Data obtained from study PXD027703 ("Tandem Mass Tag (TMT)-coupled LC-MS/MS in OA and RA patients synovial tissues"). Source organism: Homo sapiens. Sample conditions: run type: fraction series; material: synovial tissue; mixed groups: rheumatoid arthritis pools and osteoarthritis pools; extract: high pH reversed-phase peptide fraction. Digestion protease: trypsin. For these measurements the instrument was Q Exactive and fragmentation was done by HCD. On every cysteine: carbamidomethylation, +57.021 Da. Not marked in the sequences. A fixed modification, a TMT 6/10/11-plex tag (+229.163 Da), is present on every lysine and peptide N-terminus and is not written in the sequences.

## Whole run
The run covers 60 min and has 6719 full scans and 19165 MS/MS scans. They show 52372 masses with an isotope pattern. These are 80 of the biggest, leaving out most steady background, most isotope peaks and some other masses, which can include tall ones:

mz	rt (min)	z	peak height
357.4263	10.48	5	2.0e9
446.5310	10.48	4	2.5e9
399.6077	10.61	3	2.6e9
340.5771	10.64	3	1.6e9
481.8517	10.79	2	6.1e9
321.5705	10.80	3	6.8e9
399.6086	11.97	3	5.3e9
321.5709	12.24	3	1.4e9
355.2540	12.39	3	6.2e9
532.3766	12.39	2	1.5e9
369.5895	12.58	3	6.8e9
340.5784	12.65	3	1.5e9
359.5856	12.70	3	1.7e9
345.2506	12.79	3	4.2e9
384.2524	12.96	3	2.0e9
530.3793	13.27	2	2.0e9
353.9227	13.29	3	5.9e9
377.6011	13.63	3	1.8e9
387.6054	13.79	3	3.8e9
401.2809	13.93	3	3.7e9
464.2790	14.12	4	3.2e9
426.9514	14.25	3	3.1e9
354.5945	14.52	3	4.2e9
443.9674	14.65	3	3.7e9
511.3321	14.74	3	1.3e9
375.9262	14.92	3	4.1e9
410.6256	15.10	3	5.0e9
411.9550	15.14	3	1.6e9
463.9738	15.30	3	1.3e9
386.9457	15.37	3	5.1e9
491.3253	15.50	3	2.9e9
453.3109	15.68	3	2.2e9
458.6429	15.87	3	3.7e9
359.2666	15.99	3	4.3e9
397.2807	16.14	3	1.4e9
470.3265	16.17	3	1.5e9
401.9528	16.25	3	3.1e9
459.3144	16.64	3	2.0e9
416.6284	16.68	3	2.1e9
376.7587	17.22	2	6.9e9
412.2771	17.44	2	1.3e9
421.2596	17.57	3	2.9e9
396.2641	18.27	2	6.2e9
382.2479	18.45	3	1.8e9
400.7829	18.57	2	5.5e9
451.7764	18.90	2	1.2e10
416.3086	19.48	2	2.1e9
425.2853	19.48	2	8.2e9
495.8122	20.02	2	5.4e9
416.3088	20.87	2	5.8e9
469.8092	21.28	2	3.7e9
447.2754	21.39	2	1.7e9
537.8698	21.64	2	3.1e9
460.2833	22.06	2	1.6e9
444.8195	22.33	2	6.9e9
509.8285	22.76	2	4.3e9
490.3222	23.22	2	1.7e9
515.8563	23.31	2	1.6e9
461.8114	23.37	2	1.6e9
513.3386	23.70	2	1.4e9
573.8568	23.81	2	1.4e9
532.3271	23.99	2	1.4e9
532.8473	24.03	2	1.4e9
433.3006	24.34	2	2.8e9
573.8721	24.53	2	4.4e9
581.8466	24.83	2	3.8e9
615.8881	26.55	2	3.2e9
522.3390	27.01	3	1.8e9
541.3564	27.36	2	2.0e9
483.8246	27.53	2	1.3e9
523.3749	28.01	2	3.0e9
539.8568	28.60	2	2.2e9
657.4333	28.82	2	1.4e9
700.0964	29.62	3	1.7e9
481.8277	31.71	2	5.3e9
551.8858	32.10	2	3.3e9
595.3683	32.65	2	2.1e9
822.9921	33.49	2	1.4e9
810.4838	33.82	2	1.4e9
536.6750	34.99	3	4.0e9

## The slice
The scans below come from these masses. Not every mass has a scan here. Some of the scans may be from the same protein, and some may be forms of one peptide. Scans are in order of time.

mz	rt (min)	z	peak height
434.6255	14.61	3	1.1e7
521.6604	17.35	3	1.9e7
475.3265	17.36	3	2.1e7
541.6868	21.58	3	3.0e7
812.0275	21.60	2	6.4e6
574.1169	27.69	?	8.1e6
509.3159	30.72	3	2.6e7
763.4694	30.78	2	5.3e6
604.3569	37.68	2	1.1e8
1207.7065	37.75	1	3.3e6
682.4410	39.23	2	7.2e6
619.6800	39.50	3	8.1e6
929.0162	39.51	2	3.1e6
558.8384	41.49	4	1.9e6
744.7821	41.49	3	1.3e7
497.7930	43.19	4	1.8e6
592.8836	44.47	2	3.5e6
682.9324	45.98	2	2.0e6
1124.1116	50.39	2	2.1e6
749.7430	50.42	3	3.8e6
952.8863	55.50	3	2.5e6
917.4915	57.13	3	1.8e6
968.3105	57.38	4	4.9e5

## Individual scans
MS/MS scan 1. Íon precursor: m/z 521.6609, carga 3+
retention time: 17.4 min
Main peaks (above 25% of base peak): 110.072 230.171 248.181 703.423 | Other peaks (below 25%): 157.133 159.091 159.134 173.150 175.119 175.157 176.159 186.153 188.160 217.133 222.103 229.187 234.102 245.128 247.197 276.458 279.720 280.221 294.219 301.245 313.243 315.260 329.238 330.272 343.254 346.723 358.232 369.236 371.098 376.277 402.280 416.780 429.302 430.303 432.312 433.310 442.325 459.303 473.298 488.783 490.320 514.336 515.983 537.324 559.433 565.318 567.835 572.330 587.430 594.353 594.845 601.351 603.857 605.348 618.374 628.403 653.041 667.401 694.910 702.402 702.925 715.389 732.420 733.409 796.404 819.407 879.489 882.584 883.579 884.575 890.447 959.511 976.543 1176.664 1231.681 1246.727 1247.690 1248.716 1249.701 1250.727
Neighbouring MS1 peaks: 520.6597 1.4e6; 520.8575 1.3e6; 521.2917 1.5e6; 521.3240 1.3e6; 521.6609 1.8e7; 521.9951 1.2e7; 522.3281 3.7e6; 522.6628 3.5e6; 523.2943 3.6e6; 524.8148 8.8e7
Hits: {"KPFNQNK": "99%"}
Source protein: Receptor-type tyrosine-protein phosphatase C (PTPRC, P08575)
Annotation:
230.17 cleaved tag
294.22 b1^2
376.28 y1
473.30 b4^2
488.78 y6^2
490.32 y2
515.98 prec-17^3
537.32 b5^2
559.43 a1
587.43 b1
594.35 b6^2
601.35 y3-17
618.37 y3
715.39 y4-17
732.42 y4
879.49 y5
959.51 y6-17
976.54 y6

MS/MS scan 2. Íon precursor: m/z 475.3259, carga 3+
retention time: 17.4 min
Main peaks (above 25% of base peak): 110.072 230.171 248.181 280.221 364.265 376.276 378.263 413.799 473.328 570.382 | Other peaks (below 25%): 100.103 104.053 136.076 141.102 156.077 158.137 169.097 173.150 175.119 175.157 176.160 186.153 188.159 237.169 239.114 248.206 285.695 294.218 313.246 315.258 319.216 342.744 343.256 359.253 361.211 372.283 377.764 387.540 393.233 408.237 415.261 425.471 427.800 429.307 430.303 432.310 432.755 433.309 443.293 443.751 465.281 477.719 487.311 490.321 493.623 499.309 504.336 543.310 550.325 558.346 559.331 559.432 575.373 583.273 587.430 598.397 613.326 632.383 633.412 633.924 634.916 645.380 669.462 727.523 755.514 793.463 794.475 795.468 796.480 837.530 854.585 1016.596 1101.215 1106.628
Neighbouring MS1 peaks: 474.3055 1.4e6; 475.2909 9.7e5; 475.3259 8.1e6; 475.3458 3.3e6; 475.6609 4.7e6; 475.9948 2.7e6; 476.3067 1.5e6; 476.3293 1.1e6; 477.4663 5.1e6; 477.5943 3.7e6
Hits: {"KPAVPPK": "99%"}
Source protein: HCLS1-binding protein 3 (HS1BP3, Q53T59)
Annotation:
230.17 cleaved tag
237.17 y2^2
285.70 y3^2
294.22 b1^2
342.74 b2^2
359.25 y1-17
376.28 y1
378.26 b3^2
427.80 b4^2
473.33 y2
559.43 a1
570.38 y3
587.43 b1
727.52 a3
755.51 b3
854.59 b4

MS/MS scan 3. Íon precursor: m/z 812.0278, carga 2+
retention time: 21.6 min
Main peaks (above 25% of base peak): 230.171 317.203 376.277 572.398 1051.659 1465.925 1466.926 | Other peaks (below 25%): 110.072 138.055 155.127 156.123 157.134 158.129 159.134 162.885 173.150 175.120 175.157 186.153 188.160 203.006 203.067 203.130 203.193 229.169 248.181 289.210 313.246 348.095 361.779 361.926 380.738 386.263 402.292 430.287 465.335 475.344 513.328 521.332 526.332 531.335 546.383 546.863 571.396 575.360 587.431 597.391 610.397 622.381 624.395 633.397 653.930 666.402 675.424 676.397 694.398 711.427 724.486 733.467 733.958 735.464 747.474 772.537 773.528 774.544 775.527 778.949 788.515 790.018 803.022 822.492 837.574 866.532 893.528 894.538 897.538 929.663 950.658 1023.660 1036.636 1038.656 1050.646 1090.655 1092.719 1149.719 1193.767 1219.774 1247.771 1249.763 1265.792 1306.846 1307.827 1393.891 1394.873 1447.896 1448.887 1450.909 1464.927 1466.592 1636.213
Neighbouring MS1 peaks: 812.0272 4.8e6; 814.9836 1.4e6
Hits: {"SITYKPVK": "99%"}
Source protein: Small ribosomal subunit protein uS19 (RPS15, P62841)
Annotation:
230.17 cleaved tag
289.21 a1
317.20 b1
376.28 y1
402.29 a2
430.29 b2
465.34 y4^2
475.34 y2
513.33 b3-18
526.33 b5^2
531.34 b3
546.86 y5^2
572.40 y3
597.39 y6^2
622.38 int TYK
624.40 b7^2
653.93 y7^2
666.40 a4
694.40 b4
735.46 int ITYK
803.02 prec-18^2
929.66 y4
1023.66 a5
1051.66 b5
1092.72 y5
1193.77 y6
1247.77 b7
1306.85 y7

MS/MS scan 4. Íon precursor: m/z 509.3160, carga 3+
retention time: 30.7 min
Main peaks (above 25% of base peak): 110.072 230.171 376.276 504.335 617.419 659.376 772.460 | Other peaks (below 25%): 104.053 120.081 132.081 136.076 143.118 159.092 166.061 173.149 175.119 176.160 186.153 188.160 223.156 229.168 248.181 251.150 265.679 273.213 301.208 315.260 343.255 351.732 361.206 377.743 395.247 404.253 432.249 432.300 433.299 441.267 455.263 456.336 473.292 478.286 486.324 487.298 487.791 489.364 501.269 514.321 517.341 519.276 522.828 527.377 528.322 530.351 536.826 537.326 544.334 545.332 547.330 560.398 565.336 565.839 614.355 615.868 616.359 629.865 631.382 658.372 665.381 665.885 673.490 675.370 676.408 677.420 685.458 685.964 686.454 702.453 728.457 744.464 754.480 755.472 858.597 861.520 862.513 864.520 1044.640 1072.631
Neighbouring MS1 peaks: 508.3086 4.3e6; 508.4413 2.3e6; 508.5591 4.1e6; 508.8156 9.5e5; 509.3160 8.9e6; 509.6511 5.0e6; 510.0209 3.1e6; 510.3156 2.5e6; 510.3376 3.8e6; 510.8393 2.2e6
Hits: {"AMINLHIQK": "99%"}
Source protein: CDGSH iron-sulfur domain-containing protein 1 (CISD1, Q9NZ45)
Annotation:
104.05 M immonium
110.07 H immonium
223.16 int LH-28
230.17 cleaved tag
251.15 int LH
273.21 a1
301.21 b1
376.28 y1
377.74 y4^2
404.25 a2
432.25 b2
455.26 b6^2
486.32 y2-18
504.34 y2
517.34 a3
545.33 b3
617.42 y3
631.38 a4
659.38 b4
744.46 a5
754.48 y4
772.46 b5

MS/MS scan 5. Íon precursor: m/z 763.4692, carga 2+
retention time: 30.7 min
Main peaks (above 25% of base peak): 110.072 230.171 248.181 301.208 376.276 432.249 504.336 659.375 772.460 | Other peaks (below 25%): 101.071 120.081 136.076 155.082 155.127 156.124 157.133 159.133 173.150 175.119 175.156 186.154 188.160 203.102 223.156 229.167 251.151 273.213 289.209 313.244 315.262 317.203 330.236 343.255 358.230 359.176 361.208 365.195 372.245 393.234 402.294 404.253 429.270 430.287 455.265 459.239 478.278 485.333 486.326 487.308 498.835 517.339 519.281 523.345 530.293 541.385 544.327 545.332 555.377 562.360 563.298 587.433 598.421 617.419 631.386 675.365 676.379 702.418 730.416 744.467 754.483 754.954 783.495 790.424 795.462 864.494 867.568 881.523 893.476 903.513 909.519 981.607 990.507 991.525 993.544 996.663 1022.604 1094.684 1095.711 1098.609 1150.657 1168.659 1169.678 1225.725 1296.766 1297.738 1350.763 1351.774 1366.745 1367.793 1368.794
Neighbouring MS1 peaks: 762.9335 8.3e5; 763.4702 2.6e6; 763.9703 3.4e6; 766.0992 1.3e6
Same neutral mass as scan 4, at another charge and at about the same time. Recurring here: scan 4's b3, b4, b5, b6^2, y1, y2, y3 and y4.
Hits: {"AMINLHIQK": "99%"}
Source protein: CDGSH iron-sulfur domain-containing protein 1 (CISD1, Q9NZ45)
Annotation:
101.07 Q immonium
110.07 H immonium
223.16 int LH-28
230.17 cleaved tag
251.15 int LH
273.21 a1
301.21 b1
359.18 int MIN
365.20 int NLH
376.28 y1
404.25 a2
432.25 b2
455.27 b6^2
478.28 int INLH
486.33 y2-18
487.31 y2-17
504.34 y2
517.34 a3
545.33 b3
617.42 y3
631.39 a4
659.38 b4
744.47 a5
754.48 y4
754.95 prec-17^2
772.46 b5
867.57 y5
881.52 a6
909.52 b6
981.61 y6
1022.60 b7
1094.68 y7
1150.66 b8
1225.73 y8

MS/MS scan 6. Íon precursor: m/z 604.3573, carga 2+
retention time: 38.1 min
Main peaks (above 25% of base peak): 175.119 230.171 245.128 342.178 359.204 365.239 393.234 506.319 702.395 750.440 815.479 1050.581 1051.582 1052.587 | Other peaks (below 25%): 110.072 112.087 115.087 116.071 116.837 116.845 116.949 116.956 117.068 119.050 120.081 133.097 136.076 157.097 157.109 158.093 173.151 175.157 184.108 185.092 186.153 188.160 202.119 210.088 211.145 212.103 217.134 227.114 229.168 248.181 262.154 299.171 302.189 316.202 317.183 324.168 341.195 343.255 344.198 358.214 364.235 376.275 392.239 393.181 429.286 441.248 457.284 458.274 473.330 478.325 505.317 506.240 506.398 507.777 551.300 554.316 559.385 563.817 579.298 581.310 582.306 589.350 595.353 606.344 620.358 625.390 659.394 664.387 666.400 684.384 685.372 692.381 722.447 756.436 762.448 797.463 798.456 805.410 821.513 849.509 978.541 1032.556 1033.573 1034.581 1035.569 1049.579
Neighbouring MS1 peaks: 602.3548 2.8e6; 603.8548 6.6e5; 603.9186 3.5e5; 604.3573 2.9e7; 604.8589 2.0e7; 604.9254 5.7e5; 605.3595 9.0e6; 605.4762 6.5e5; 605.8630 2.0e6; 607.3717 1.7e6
Hits: {"YLPFVPSR": "99%"}
Source protein: Fibromodulin (FMOD, Q06828)
Annotation:
112.09 R-17 immonium
120.08 F immonium
136.08 Y immonium
157.10 int PS-28
157.11 y1-18
158.09 y1-17
175.12 y1
185.09 int PS
211.15 int LP
230.17 cleaved tag
245.13 y2-17
262.15 y2
341.20 y3-18
342.18 y3-17
344.20 int PFV
358.21 int LPF
359.20 y3
365.24 a1
393.23 b1
441.25 y4-17
457.28 int LPFV
458.27 y4
478.33 a2
506.32 b2
595.35 prec-18^2
684.38 y6-18
685.37 y6-17
702.40 y6
722.45 a4
750.44 b4
797.46 y7-18
798.46 y7-17
815.48 y7
821.51 a5
849.51 b5

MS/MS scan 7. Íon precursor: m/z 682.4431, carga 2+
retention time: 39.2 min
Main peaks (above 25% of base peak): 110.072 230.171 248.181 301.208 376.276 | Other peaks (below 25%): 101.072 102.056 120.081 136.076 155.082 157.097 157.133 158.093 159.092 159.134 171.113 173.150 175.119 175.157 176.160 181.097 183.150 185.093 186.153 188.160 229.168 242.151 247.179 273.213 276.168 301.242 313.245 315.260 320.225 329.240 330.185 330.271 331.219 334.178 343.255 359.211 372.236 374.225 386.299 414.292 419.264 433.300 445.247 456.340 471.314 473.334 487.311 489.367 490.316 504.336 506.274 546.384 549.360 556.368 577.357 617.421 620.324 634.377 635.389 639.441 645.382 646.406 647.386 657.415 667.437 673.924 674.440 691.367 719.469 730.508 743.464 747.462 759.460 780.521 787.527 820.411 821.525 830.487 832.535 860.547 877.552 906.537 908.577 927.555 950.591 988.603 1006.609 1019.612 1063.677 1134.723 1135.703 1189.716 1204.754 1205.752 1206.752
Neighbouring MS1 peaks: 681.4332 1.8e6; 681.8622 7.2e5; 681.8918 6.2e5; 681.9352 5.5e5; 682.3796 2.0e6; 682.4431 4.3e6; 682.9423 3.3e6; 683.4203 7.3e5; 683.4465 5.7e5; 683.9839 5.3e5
Hits: {"ALYGLIQK": "99%"}
Source protein: GTPase IMAP family member 8 (GIMAP8, Q8ND71)
Annotation:
101.07 Q immonium
136.08 Y immonium
230.17 cleaved tag
273.21 a1
301.21 b1
334.18 int LYG
376.28 y1
386.30 a2
414.29 b2
487.31 y2-17
504.34 y2
549.36 a3
577.36 b3
617.42 y3
634.38 b4
673.92 prec-17^2
719.47 a5
730.51 y4
747.46 b5
787.53 y5
860.55 b6
950.59 y6
988.60 b7
1063.68 y7
Probably co-isolated: LQPVLQPLPSPGVGGK/3 at m/z 682.42, with y2 433.30, b2 471.31, y3 490.32, y5 646.41, b4 667.44, y6 743.46, b5 780.52, b6 908.58, y8 927.56

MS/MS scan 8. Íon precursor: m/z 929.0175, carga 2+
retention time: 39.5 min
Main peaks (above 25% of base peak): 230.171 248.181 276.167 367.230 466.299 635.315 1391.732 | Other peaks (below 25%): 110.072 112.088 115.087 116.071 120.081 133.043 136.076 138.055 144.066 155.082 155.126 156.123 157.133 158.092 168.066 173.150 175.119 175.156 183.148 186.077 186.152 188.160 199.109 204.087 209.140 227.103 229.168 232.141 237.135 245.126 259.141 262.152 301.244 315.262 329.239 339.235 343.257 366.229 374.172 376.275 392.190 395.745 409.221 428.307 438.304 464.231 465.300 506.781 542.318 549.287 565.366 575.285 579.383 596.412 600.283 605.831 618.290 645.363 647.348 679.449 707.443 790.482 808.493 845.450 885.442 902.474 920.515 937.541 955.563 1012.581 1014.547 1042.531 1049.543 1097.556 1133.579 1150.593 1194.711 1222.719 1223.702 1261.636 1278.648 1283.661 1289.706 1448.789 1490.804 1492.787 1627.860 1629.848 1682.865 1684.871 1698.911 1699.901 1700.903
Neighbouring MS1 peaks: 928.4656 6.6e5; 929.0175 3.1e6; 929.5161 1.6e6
Hits: {"HVLQTFGPIPEFSR": "99%"}
Source protein: Lambda-crystallin homolog (CRYL1, Q9Y2S2)
Annotation:
110.07 H immonium
112.09 R-17 immonium
120.08 F immonium
155.08 int GP
158.09 y1-17
175.12 y1
199.11 int PE-28
227.10 int PE
230.17 cleaved tag
245.13 y2-17
262.15 y2
339.24 a1
367.23 b1
374.17 int PEF
392.19 y3-17
409.22 y3
438.30 a2
466.30 b2
579.38 b3
618.29 y5-17
635.32 y5
679.45 a4
707.44 b4
790.48 b5-18
808.49 b5
845.45 y7
885.44 y8-17
902.47 y8
937.54 b6-18
955.56 b6
1012.58 b7
1049.54 y9
1150.59 y10
1222.72 b9
1278.65 y11
1391.73 y12
1490.80 y13

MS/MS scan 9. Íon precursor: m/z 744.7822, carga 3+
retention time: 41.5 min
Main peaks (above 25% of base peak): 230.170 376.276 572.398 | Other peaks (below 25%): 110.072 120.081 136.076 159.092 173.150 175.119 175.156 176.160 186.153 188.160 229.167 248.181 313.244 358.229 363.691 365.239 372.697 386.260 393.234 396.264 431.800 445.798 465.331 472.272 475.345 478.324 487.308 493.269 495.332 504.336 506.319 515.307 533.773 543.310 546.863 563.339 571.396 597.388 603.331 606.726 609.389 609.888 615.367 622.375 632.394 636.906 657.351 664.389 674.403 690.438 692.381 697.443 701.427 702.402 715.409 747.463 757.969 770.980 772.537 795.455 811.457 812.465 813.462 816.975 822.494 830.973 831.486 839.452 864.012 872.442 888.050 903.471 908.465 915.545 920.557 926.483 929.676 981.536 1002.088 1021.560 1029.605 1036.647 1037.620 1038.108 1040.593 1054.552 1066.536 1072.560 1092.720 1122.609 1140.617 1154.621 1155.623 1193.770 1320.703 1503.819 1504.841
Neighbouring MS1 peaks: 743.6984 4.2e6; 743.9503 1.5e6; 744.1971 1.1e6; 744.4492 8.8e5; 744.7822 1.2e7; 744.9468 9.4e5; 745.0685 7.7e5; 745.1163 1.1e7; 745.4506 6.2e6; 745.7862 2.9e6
Against scan 3, this peptide measures about 609.28 Da heavier. Recurring here: that scan's y1, y2, y3, y4^2, y5, y5^2, y6 and y6^2. Shifted by that mass, divided by the ion's charge: scan 3's b1 to 926.48 (b6 here), b3 to 1140.62 (b8 here), b5^2 to 830.97 (b10^2 here).
Hits: {"YLGEFSITYKPVK": "99%"}
Source protein: Small ribosomal subunit protein uS19 (RPS15, P62841)
Annotation:
120.08 F immonium
136.08 Y immonium
230.17 cleaved tag
365.24 a1
376.28 y1
393.23 b1
465.33 y4^2
475.35 y2
478.32 a2
506.32 b2
546.86 y5^2
563.34 b3
572.40 y3
597.39 y6^2
622.38 int TYK
664.39 a4
692.38 b4
697.44 y8^2
770.98 y9^2
811.46 a5
830.97 b10^2
839.45 b5
864.01 y11^2
908.47 b6-18
920.56 y12^2
926.48 b6
1021.56 b7-18
1092.72 y5
1122.61 b8-18
1140.62 b8
1193.77 y6

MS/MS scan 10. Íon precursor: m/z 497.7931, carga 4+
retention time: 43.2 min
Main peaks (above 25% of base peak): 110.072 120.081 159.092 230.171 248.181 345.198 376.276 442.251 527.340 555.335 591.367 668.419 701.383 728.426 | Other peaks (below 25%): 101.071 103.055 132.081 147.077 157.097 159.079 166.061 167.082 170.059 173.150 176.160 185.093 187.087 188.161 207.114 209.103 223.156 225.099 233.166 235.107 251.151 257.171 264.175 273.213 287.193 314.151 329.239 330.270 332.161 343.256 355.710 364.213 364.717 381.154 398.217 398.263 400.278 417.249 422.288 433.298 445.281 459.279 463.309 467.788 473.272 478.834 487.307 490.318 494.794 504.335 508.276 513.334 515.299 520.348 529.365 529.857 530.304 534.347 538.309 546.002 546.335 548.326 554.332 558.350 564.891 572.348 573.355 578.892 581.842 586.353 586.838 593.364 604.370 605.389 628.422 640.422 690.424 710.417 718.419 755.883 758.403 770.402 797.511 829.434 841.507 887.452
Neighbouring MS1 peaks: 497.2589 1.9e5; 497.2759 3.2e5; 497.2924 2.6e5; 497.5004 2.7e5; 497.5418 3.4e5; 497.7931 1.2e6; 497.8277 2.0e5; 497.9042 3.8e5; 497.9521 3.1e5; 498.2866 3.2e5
Hits: {"DPILFPSFIHSQK at M+1": "99%"}
Source protein: Catalase (CAT, P04040)
Annotation:
101.07 Q immonium
110.07 H immonium
120.08 F immonium
157.10 int PS-28
167.08 int PS-18
185.09 int PS
207.11 int SF-28
223.16 int IH-28
225.10 int HS
230.17 cleaved tag
235.11 int SF
251.15 int IH
314.15 int FPS-18
332.16 int FPS
345.20 b1
355.71 y4-18^2
364.72 y4^2
376.28 y1
398.22 int FIH
442.25 b2
487.31 y2-17
494.79 y6^2
504.34 y2
527.34 a3
538.31 y7^2
548.33 y12^3
555.34 b3
573.36 y3-18
586.84 y8^2
591.37 y3
640.42 a4
668.42 b4
710.42 y4-18
728.43 y4
841.51 y5

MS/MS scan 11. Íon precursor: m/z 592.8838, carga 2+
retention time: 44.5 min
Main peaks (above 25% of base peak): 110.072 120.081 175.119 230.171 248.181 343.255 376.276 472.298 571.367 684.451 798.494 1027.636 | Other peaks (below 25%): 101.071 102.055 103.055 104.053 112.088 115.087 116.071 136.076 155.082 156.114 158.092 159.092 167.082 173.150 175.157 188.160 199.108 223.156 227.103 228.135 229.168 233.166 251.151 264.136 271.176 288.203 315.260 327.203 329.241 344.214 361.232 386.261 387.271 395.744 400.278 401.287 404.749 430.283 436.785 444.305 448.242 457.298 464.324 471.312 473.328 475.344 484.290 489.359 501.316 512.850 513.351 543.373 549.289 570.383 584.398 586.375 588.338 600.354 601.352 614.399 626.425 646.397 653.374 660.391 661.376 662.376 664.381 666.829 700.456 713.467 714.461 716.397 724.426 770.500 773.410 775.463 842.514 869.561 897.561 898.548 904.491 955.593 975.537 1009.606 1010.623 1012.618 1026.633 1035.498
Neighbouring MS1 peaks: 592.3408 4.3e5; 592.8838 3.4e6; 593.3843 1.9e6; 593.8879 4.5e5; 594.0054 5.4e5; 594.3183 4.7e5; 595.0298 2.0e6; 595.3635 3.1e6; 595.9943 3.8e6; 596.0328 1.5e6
Hits: {"LEVLNVLR": "99%"}
Source protein: Leucine-rich repeat-containing protein 25 (LRRC25, Q8N386)
Annotation:
102.06 E immonium
112.09 R-17 immonium
158.09 y1-17
175.12 y1
230.17 cleaved tag
271.18 y2-17
288.20 y2
315.26 a1
327.20 int VLN
343.26 b1
387.27 y3
444.31 a2
472.30 b2
484.29 y4-17
501.32 y4
543.37 a3
571.37 b3
614.40 y5
684.45 b4
713.47 y6
770.50 a5
798.49 b5
842.51 y7
897.56 b6

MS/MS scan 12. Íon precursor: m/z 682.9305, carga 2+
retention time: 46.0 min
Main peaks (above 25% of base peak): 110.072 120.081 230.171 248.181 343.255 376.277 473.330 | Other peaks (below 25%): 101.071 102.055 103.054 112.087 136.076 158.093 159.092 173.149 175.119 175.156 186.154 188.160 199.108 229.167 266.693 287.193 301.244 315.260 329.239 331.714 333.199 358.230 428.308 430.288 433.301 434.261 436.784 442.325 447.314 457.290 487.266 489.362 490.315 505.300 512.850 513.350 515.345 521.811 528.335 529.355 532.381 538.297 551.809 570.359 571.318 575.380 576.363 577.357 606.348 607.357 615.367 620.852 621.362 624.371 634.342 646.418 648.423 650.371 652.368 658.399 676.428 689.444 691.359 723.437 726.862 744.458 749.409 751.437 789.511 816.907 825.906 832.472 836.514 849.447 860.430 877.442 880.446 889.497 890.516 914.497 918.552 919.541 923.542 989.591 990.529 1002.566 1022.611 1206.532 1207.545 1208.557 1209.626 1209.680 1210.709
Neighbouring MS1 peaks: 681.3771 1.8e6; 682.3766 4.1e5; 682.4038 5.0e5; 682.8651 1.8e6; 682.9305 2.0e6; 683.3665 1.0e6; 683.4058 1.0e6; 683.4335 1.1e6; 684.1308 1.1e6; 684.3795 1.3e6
Hits: {"LVSFLEAK": "99%"}
Source protein: Huntingtin (HTT, P42858)
Annotation:
102.06 E immonium
120.08 F immonium
230.17 cleaved tag
315.26 a1
343.26 b1
376.28 y1
430.29 y2-17
442.33 b2
447.31 y2
529.36 b3
576.36 y3
676.43 b4
689.44 y4
789.51 b5
836.51 y5
918.55 b6
923.54 y6
989.59 b7
1022.61 y7

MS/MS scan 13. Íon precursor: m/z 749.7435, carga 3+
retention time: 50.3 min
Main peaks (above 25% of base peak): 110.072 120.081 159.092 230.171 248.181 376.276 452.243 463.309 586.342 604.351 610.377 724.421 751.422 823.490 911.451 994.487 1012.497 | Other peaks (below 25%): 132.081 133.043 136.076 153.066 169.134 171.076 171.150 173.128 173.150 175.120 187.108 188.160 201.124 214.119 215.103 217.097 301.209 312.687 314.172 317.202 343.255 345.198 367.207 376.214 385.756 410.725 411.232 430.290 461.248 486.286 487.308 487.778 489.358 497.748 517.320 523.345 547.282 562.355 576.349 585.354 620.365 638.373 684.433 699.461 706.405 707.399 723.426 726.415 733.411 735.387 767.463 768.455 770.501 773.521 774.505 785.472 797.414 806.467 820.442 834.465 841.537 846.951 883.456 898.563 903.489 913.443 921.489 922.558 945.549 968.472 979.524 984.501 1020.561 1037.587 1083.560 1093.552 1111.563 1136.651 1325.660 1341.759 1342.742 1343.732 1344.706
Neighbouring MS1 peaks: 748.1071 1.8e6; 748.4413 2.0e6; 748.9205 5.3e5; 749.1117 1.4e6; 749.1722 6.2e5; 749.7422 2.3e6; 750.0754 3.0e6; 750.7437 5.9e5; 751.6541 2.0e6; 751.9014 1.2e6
Hits: {"SISSFCTVVDVVNFSK": "99%"}
Source protein: Fibromodulin (FMOD, Q06828)
Annotation:
120.08 F immonium
133.04 C(cam) immonium
173.13 int IS-28
187.11 int VD-28
201.12 int IS
214.12 int VN
215.10 int VD
230.17 cleaved tag
314.17 int VVD
317.20 b1
376.28 y1
430.29 b2
463.31 y2
517.32 b3
586.34 b4-18
604.35 b4
610.38 y3
706.41 y4-18
707.40 y4-17
723.43 a5
724.42 y4
733.41 b5-18
751.42 b5
806.47 y5-17
823.49 y5
883.46 a6
911.45 b6
922.56 y6
984.50 a7
994.49 b7-18
1012.50 b7
1020.56 y7-17
1037.59 y7
1093.55 b8-18
1111.56 b8
1136.65 y8
1325.66 b10

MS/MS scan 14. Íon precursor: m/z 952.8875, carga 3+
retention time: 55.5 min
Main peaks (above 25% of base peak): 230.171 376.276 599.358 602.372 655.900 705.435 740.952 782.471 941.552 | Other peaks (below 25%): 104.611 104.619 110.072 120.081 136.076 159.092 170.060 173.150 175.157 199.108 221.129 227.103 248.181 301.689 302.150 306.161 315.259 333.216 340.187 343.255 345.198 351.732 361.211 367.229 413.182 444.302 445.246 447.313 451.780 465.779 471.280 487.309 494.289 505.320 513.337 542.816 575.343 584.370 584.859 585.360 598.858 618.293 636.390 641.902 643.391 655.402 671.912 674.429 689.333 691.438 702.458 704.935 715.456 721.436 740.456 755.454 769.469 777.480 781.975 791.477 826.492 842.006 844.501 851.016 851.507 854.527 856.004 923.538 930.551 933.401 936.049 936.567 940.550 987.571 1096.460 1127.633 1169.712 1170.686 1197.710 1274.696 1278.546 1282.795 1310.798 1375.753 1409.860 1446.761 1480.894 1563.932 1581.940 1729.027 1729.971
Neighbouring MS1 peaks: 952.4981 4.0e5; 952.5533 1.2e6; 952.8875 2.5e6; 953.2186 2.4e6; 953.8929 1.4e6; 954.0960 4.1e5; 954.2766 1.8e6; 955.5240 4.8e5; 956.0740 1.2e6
Hits: {"DKPMGPLLVATFWPELPEK at M+1": "99%"}
Source protein: 72 kDa type IV collagenase (MMP2, P08253)
Annotation:
120.08 F immonium
159.09 W immonium
199.11 int PE-28
227.10 int PE
230.17 cleaved tag
301.69 y3^2
340.19 int PEL
345.20 b1
351.73 b2^2
376.28 y1
413.18 int WPE
465.78 b4^2
471.28 y6^2
487.31 y2-18
494.29 b5^2
505.32 y2
542.82 b6^2
599.36 b7^2
602.37 y3
655.90 b8^2
702.46 b2
705.44 b9^2
715.46 y4
740.95 b10^2
791.48 b11^2
826.49 y5-18
844.50 y5
856.00 b12-18^2
923.54 y6-18
930.55 b4
941.55 y6
987.57 b5
1127.63 y7
1169.71 a7
1197.71 b7
1274.70 y8
1282.80 a8
1310.80 b8
1375.75 y9
1409.86 b9
1480.89 b10
1563.93 b11-18
1581.94 b11
1729.03 b12

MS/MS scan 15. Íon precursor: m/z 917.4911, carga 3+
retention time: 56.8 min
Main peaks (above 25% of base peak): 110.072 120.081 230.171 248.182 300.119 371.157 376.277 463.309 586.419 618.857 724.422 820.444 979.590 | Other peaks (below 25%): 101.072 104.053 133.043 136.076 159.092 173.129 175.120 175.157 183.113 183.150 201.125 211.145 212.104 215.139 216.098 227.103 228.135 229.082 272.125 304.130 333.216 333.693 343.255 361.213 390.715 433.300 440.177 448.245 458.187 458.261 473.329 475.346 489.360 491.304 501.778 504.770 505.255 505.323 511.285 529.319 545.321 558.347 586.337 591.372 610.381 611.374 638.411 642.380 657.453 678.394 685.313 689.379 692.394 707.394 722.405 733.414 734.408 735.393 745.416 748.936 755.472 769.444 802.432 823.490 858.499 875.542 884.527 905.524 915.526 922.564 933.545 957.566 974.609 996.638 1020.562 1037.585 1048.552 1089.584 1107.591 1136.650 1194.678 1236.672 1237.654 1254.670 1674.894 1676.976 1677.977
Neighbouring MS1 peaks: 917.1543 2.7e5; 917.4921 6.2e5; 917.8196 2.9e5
Relative to scan 13, this peptide measures about 503.24 Da heavier. Shared peaks include that scan's y1, y2, y3, y4, y5, y6, y7 and y8. Shifted by that mass: that scan's b1 to 820.44 (b5 here), b3 to 1020.56 (b7 here), b4 to 1107.59 (b8 here), b5 to 1254.67 (b9 here).
Hits: {"INEFSISSFCTVVDVVNFSK": "99%"}
Source protein: Fibromodulin (FMOD, Q06828)
Annotation:
120.08 F immonium
133.04 C(cam) immonium
230.17 cleaved tag
343.26 b1
376.28 y1
463.31 y2
558.35 a3
586.34 b3
610.38 y3
707.39 y4-17
724.42 y4
733.41 b4
802.43 b5-18
820.44 b5
823.49 y5
915.53 b6-18
922.56 y6
1020.56 b7
1037.59 y7
1089.58 b8-18
1107.59 b8
1136.65 y8
1254.67 b9
Probably co-isolated: MSPLSIVTALVDK/2 at m/z 916.55, with b2 448.25, y2 491.30, b5 745.42, b6 858.50, y6 875.54, b7 957.57, y7 974.61

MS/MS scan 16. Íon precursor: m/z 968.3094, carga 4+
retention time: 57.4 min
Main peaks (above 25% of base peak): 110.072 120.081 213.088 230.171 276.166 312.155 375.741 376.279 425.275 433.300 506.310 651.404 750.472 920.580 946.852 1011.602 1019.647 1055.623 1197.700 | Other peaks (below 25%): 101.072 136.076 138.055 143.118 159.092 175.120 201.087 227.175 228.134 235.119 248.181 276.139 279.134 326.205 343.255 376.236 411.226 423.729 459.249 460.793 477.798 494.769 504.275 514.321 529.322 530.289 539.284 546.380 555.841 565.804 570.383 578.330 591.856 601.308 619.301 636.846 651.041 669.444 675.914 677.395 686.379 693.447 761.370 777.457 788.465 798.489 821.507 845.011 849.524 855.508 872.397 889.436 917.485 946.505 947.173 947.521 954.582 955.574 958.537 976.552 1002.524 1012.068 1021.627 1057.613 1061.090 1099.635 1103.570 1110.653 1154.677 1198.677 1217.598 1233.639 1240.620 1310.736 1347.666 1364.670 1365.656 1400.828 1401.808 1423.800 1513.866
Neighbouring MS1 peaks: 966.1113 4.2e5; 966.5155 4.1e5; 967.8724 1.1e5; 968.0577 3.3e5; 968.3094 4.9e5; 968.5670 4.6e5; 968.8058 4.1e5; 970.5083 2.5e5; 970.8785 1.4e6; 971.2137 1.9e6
Hits: {"LPPNVVAVPDVVQAAEDADILIFVVPHQFIGK at M+1": "90%"}
Source protein: Glycerol-3-phosphate dehydrogenase [NAD(+)], cytoplasmic (GPD1, P21695)
Annotation:
101.07 Q immonium
110.07 H immonium
120.08 F immonium
230.17 cleaved tag
312.16 int VPD
343.26 b1
376.28 y1
411.23 int VPDV
433.30 y2
539.28 int PDVVQ
546.38 y3
578.33 int PPNVVA
651.40 b4
693.45 y4
750.47 b5
821.51 y5
920.58 b7
954.58 y15-18^2
1019.65 b8
1055.62 y7
1154.68 y8
1310.74 y22-18^2
1400.83 y10

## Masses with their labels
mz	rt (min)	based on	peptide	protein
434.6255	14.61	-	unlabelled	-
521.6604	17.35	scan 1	KPFNQNK	PTPRC
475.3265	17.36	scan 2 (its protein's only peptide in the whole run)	KPAVPPK	HS1BP3 (rests on one peptide)
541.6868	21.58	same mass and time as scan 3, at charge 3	SITYKPVK	RPS15
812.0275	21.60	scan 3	SITYKPVK	RPS15
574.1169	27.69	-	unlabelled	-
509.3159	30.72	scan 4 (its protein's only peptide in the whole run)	AMINLHIQK	CISD1 (rests on one peptide)
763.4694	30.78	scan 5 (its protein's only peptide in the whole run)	AMINLHIQK	CISD1 (rests on one peptide)
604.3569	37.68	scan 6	YLPFVPSR	FMOD
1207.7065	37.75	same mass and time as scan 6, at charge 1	YLPFVPSR	FMOD
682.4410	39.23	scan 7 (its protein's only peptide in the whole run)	ALYGLIQK	GIMAP8 (rests on one peptide)
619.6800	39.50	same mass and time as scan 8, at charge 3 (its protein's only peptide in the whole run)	HVLQTFGPIPEFSR	CRYL1 (rests on one peptide)
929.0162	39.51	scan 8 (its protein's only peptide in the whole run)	HVLQTFGPIPEFSR	CRYL1 (rests on one peptide)
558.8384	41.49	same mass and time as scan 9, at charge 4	YLGEFSITYKPVK	RPS15
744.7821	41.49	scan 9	YLGEFSITYKPVK	RPS15
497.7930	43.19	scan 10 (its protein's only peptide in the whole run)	DPILFPSFIHSQK at M+1	CAT (rests on one peptide)
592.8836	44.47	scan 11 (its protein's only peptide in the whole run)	LEVLNVLR	LRRC25 (rests on one peptide)
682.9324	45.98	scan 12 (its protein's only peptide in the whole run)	LVSFLEAK	HTT (rests on one peptide)
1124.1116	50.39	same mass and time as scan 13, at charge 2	SISSFCTVVDVVNFSK	FMOD
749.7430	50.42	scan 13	SISSFCTVVDVVNFSK	FMOD
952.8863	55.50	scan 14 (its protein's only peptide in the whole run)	DKPMGPLLVATFWPELPEK at M+1	MMP2 (rests on one peptide)
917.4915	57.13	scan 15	INEFSISSFCTVVDVVNFSK	FMOD
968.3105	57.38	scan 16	LPPNVVAVPDVVQAAEDADILIFVVPHQFIGK at M+1	GPD1

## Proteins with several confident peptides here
- Scans 3 and 9: 2 peptides of Small ribosomal subunit protein uS19 (RPS15, P62841). These scans cover residues 115-127 of its 145 residues.
- Scans 6, 13 and 15: 3 peptides of Fibromodulin (FMOD, Q06828). These scans cover residues 99-106 and 325-344 of its 376 residues.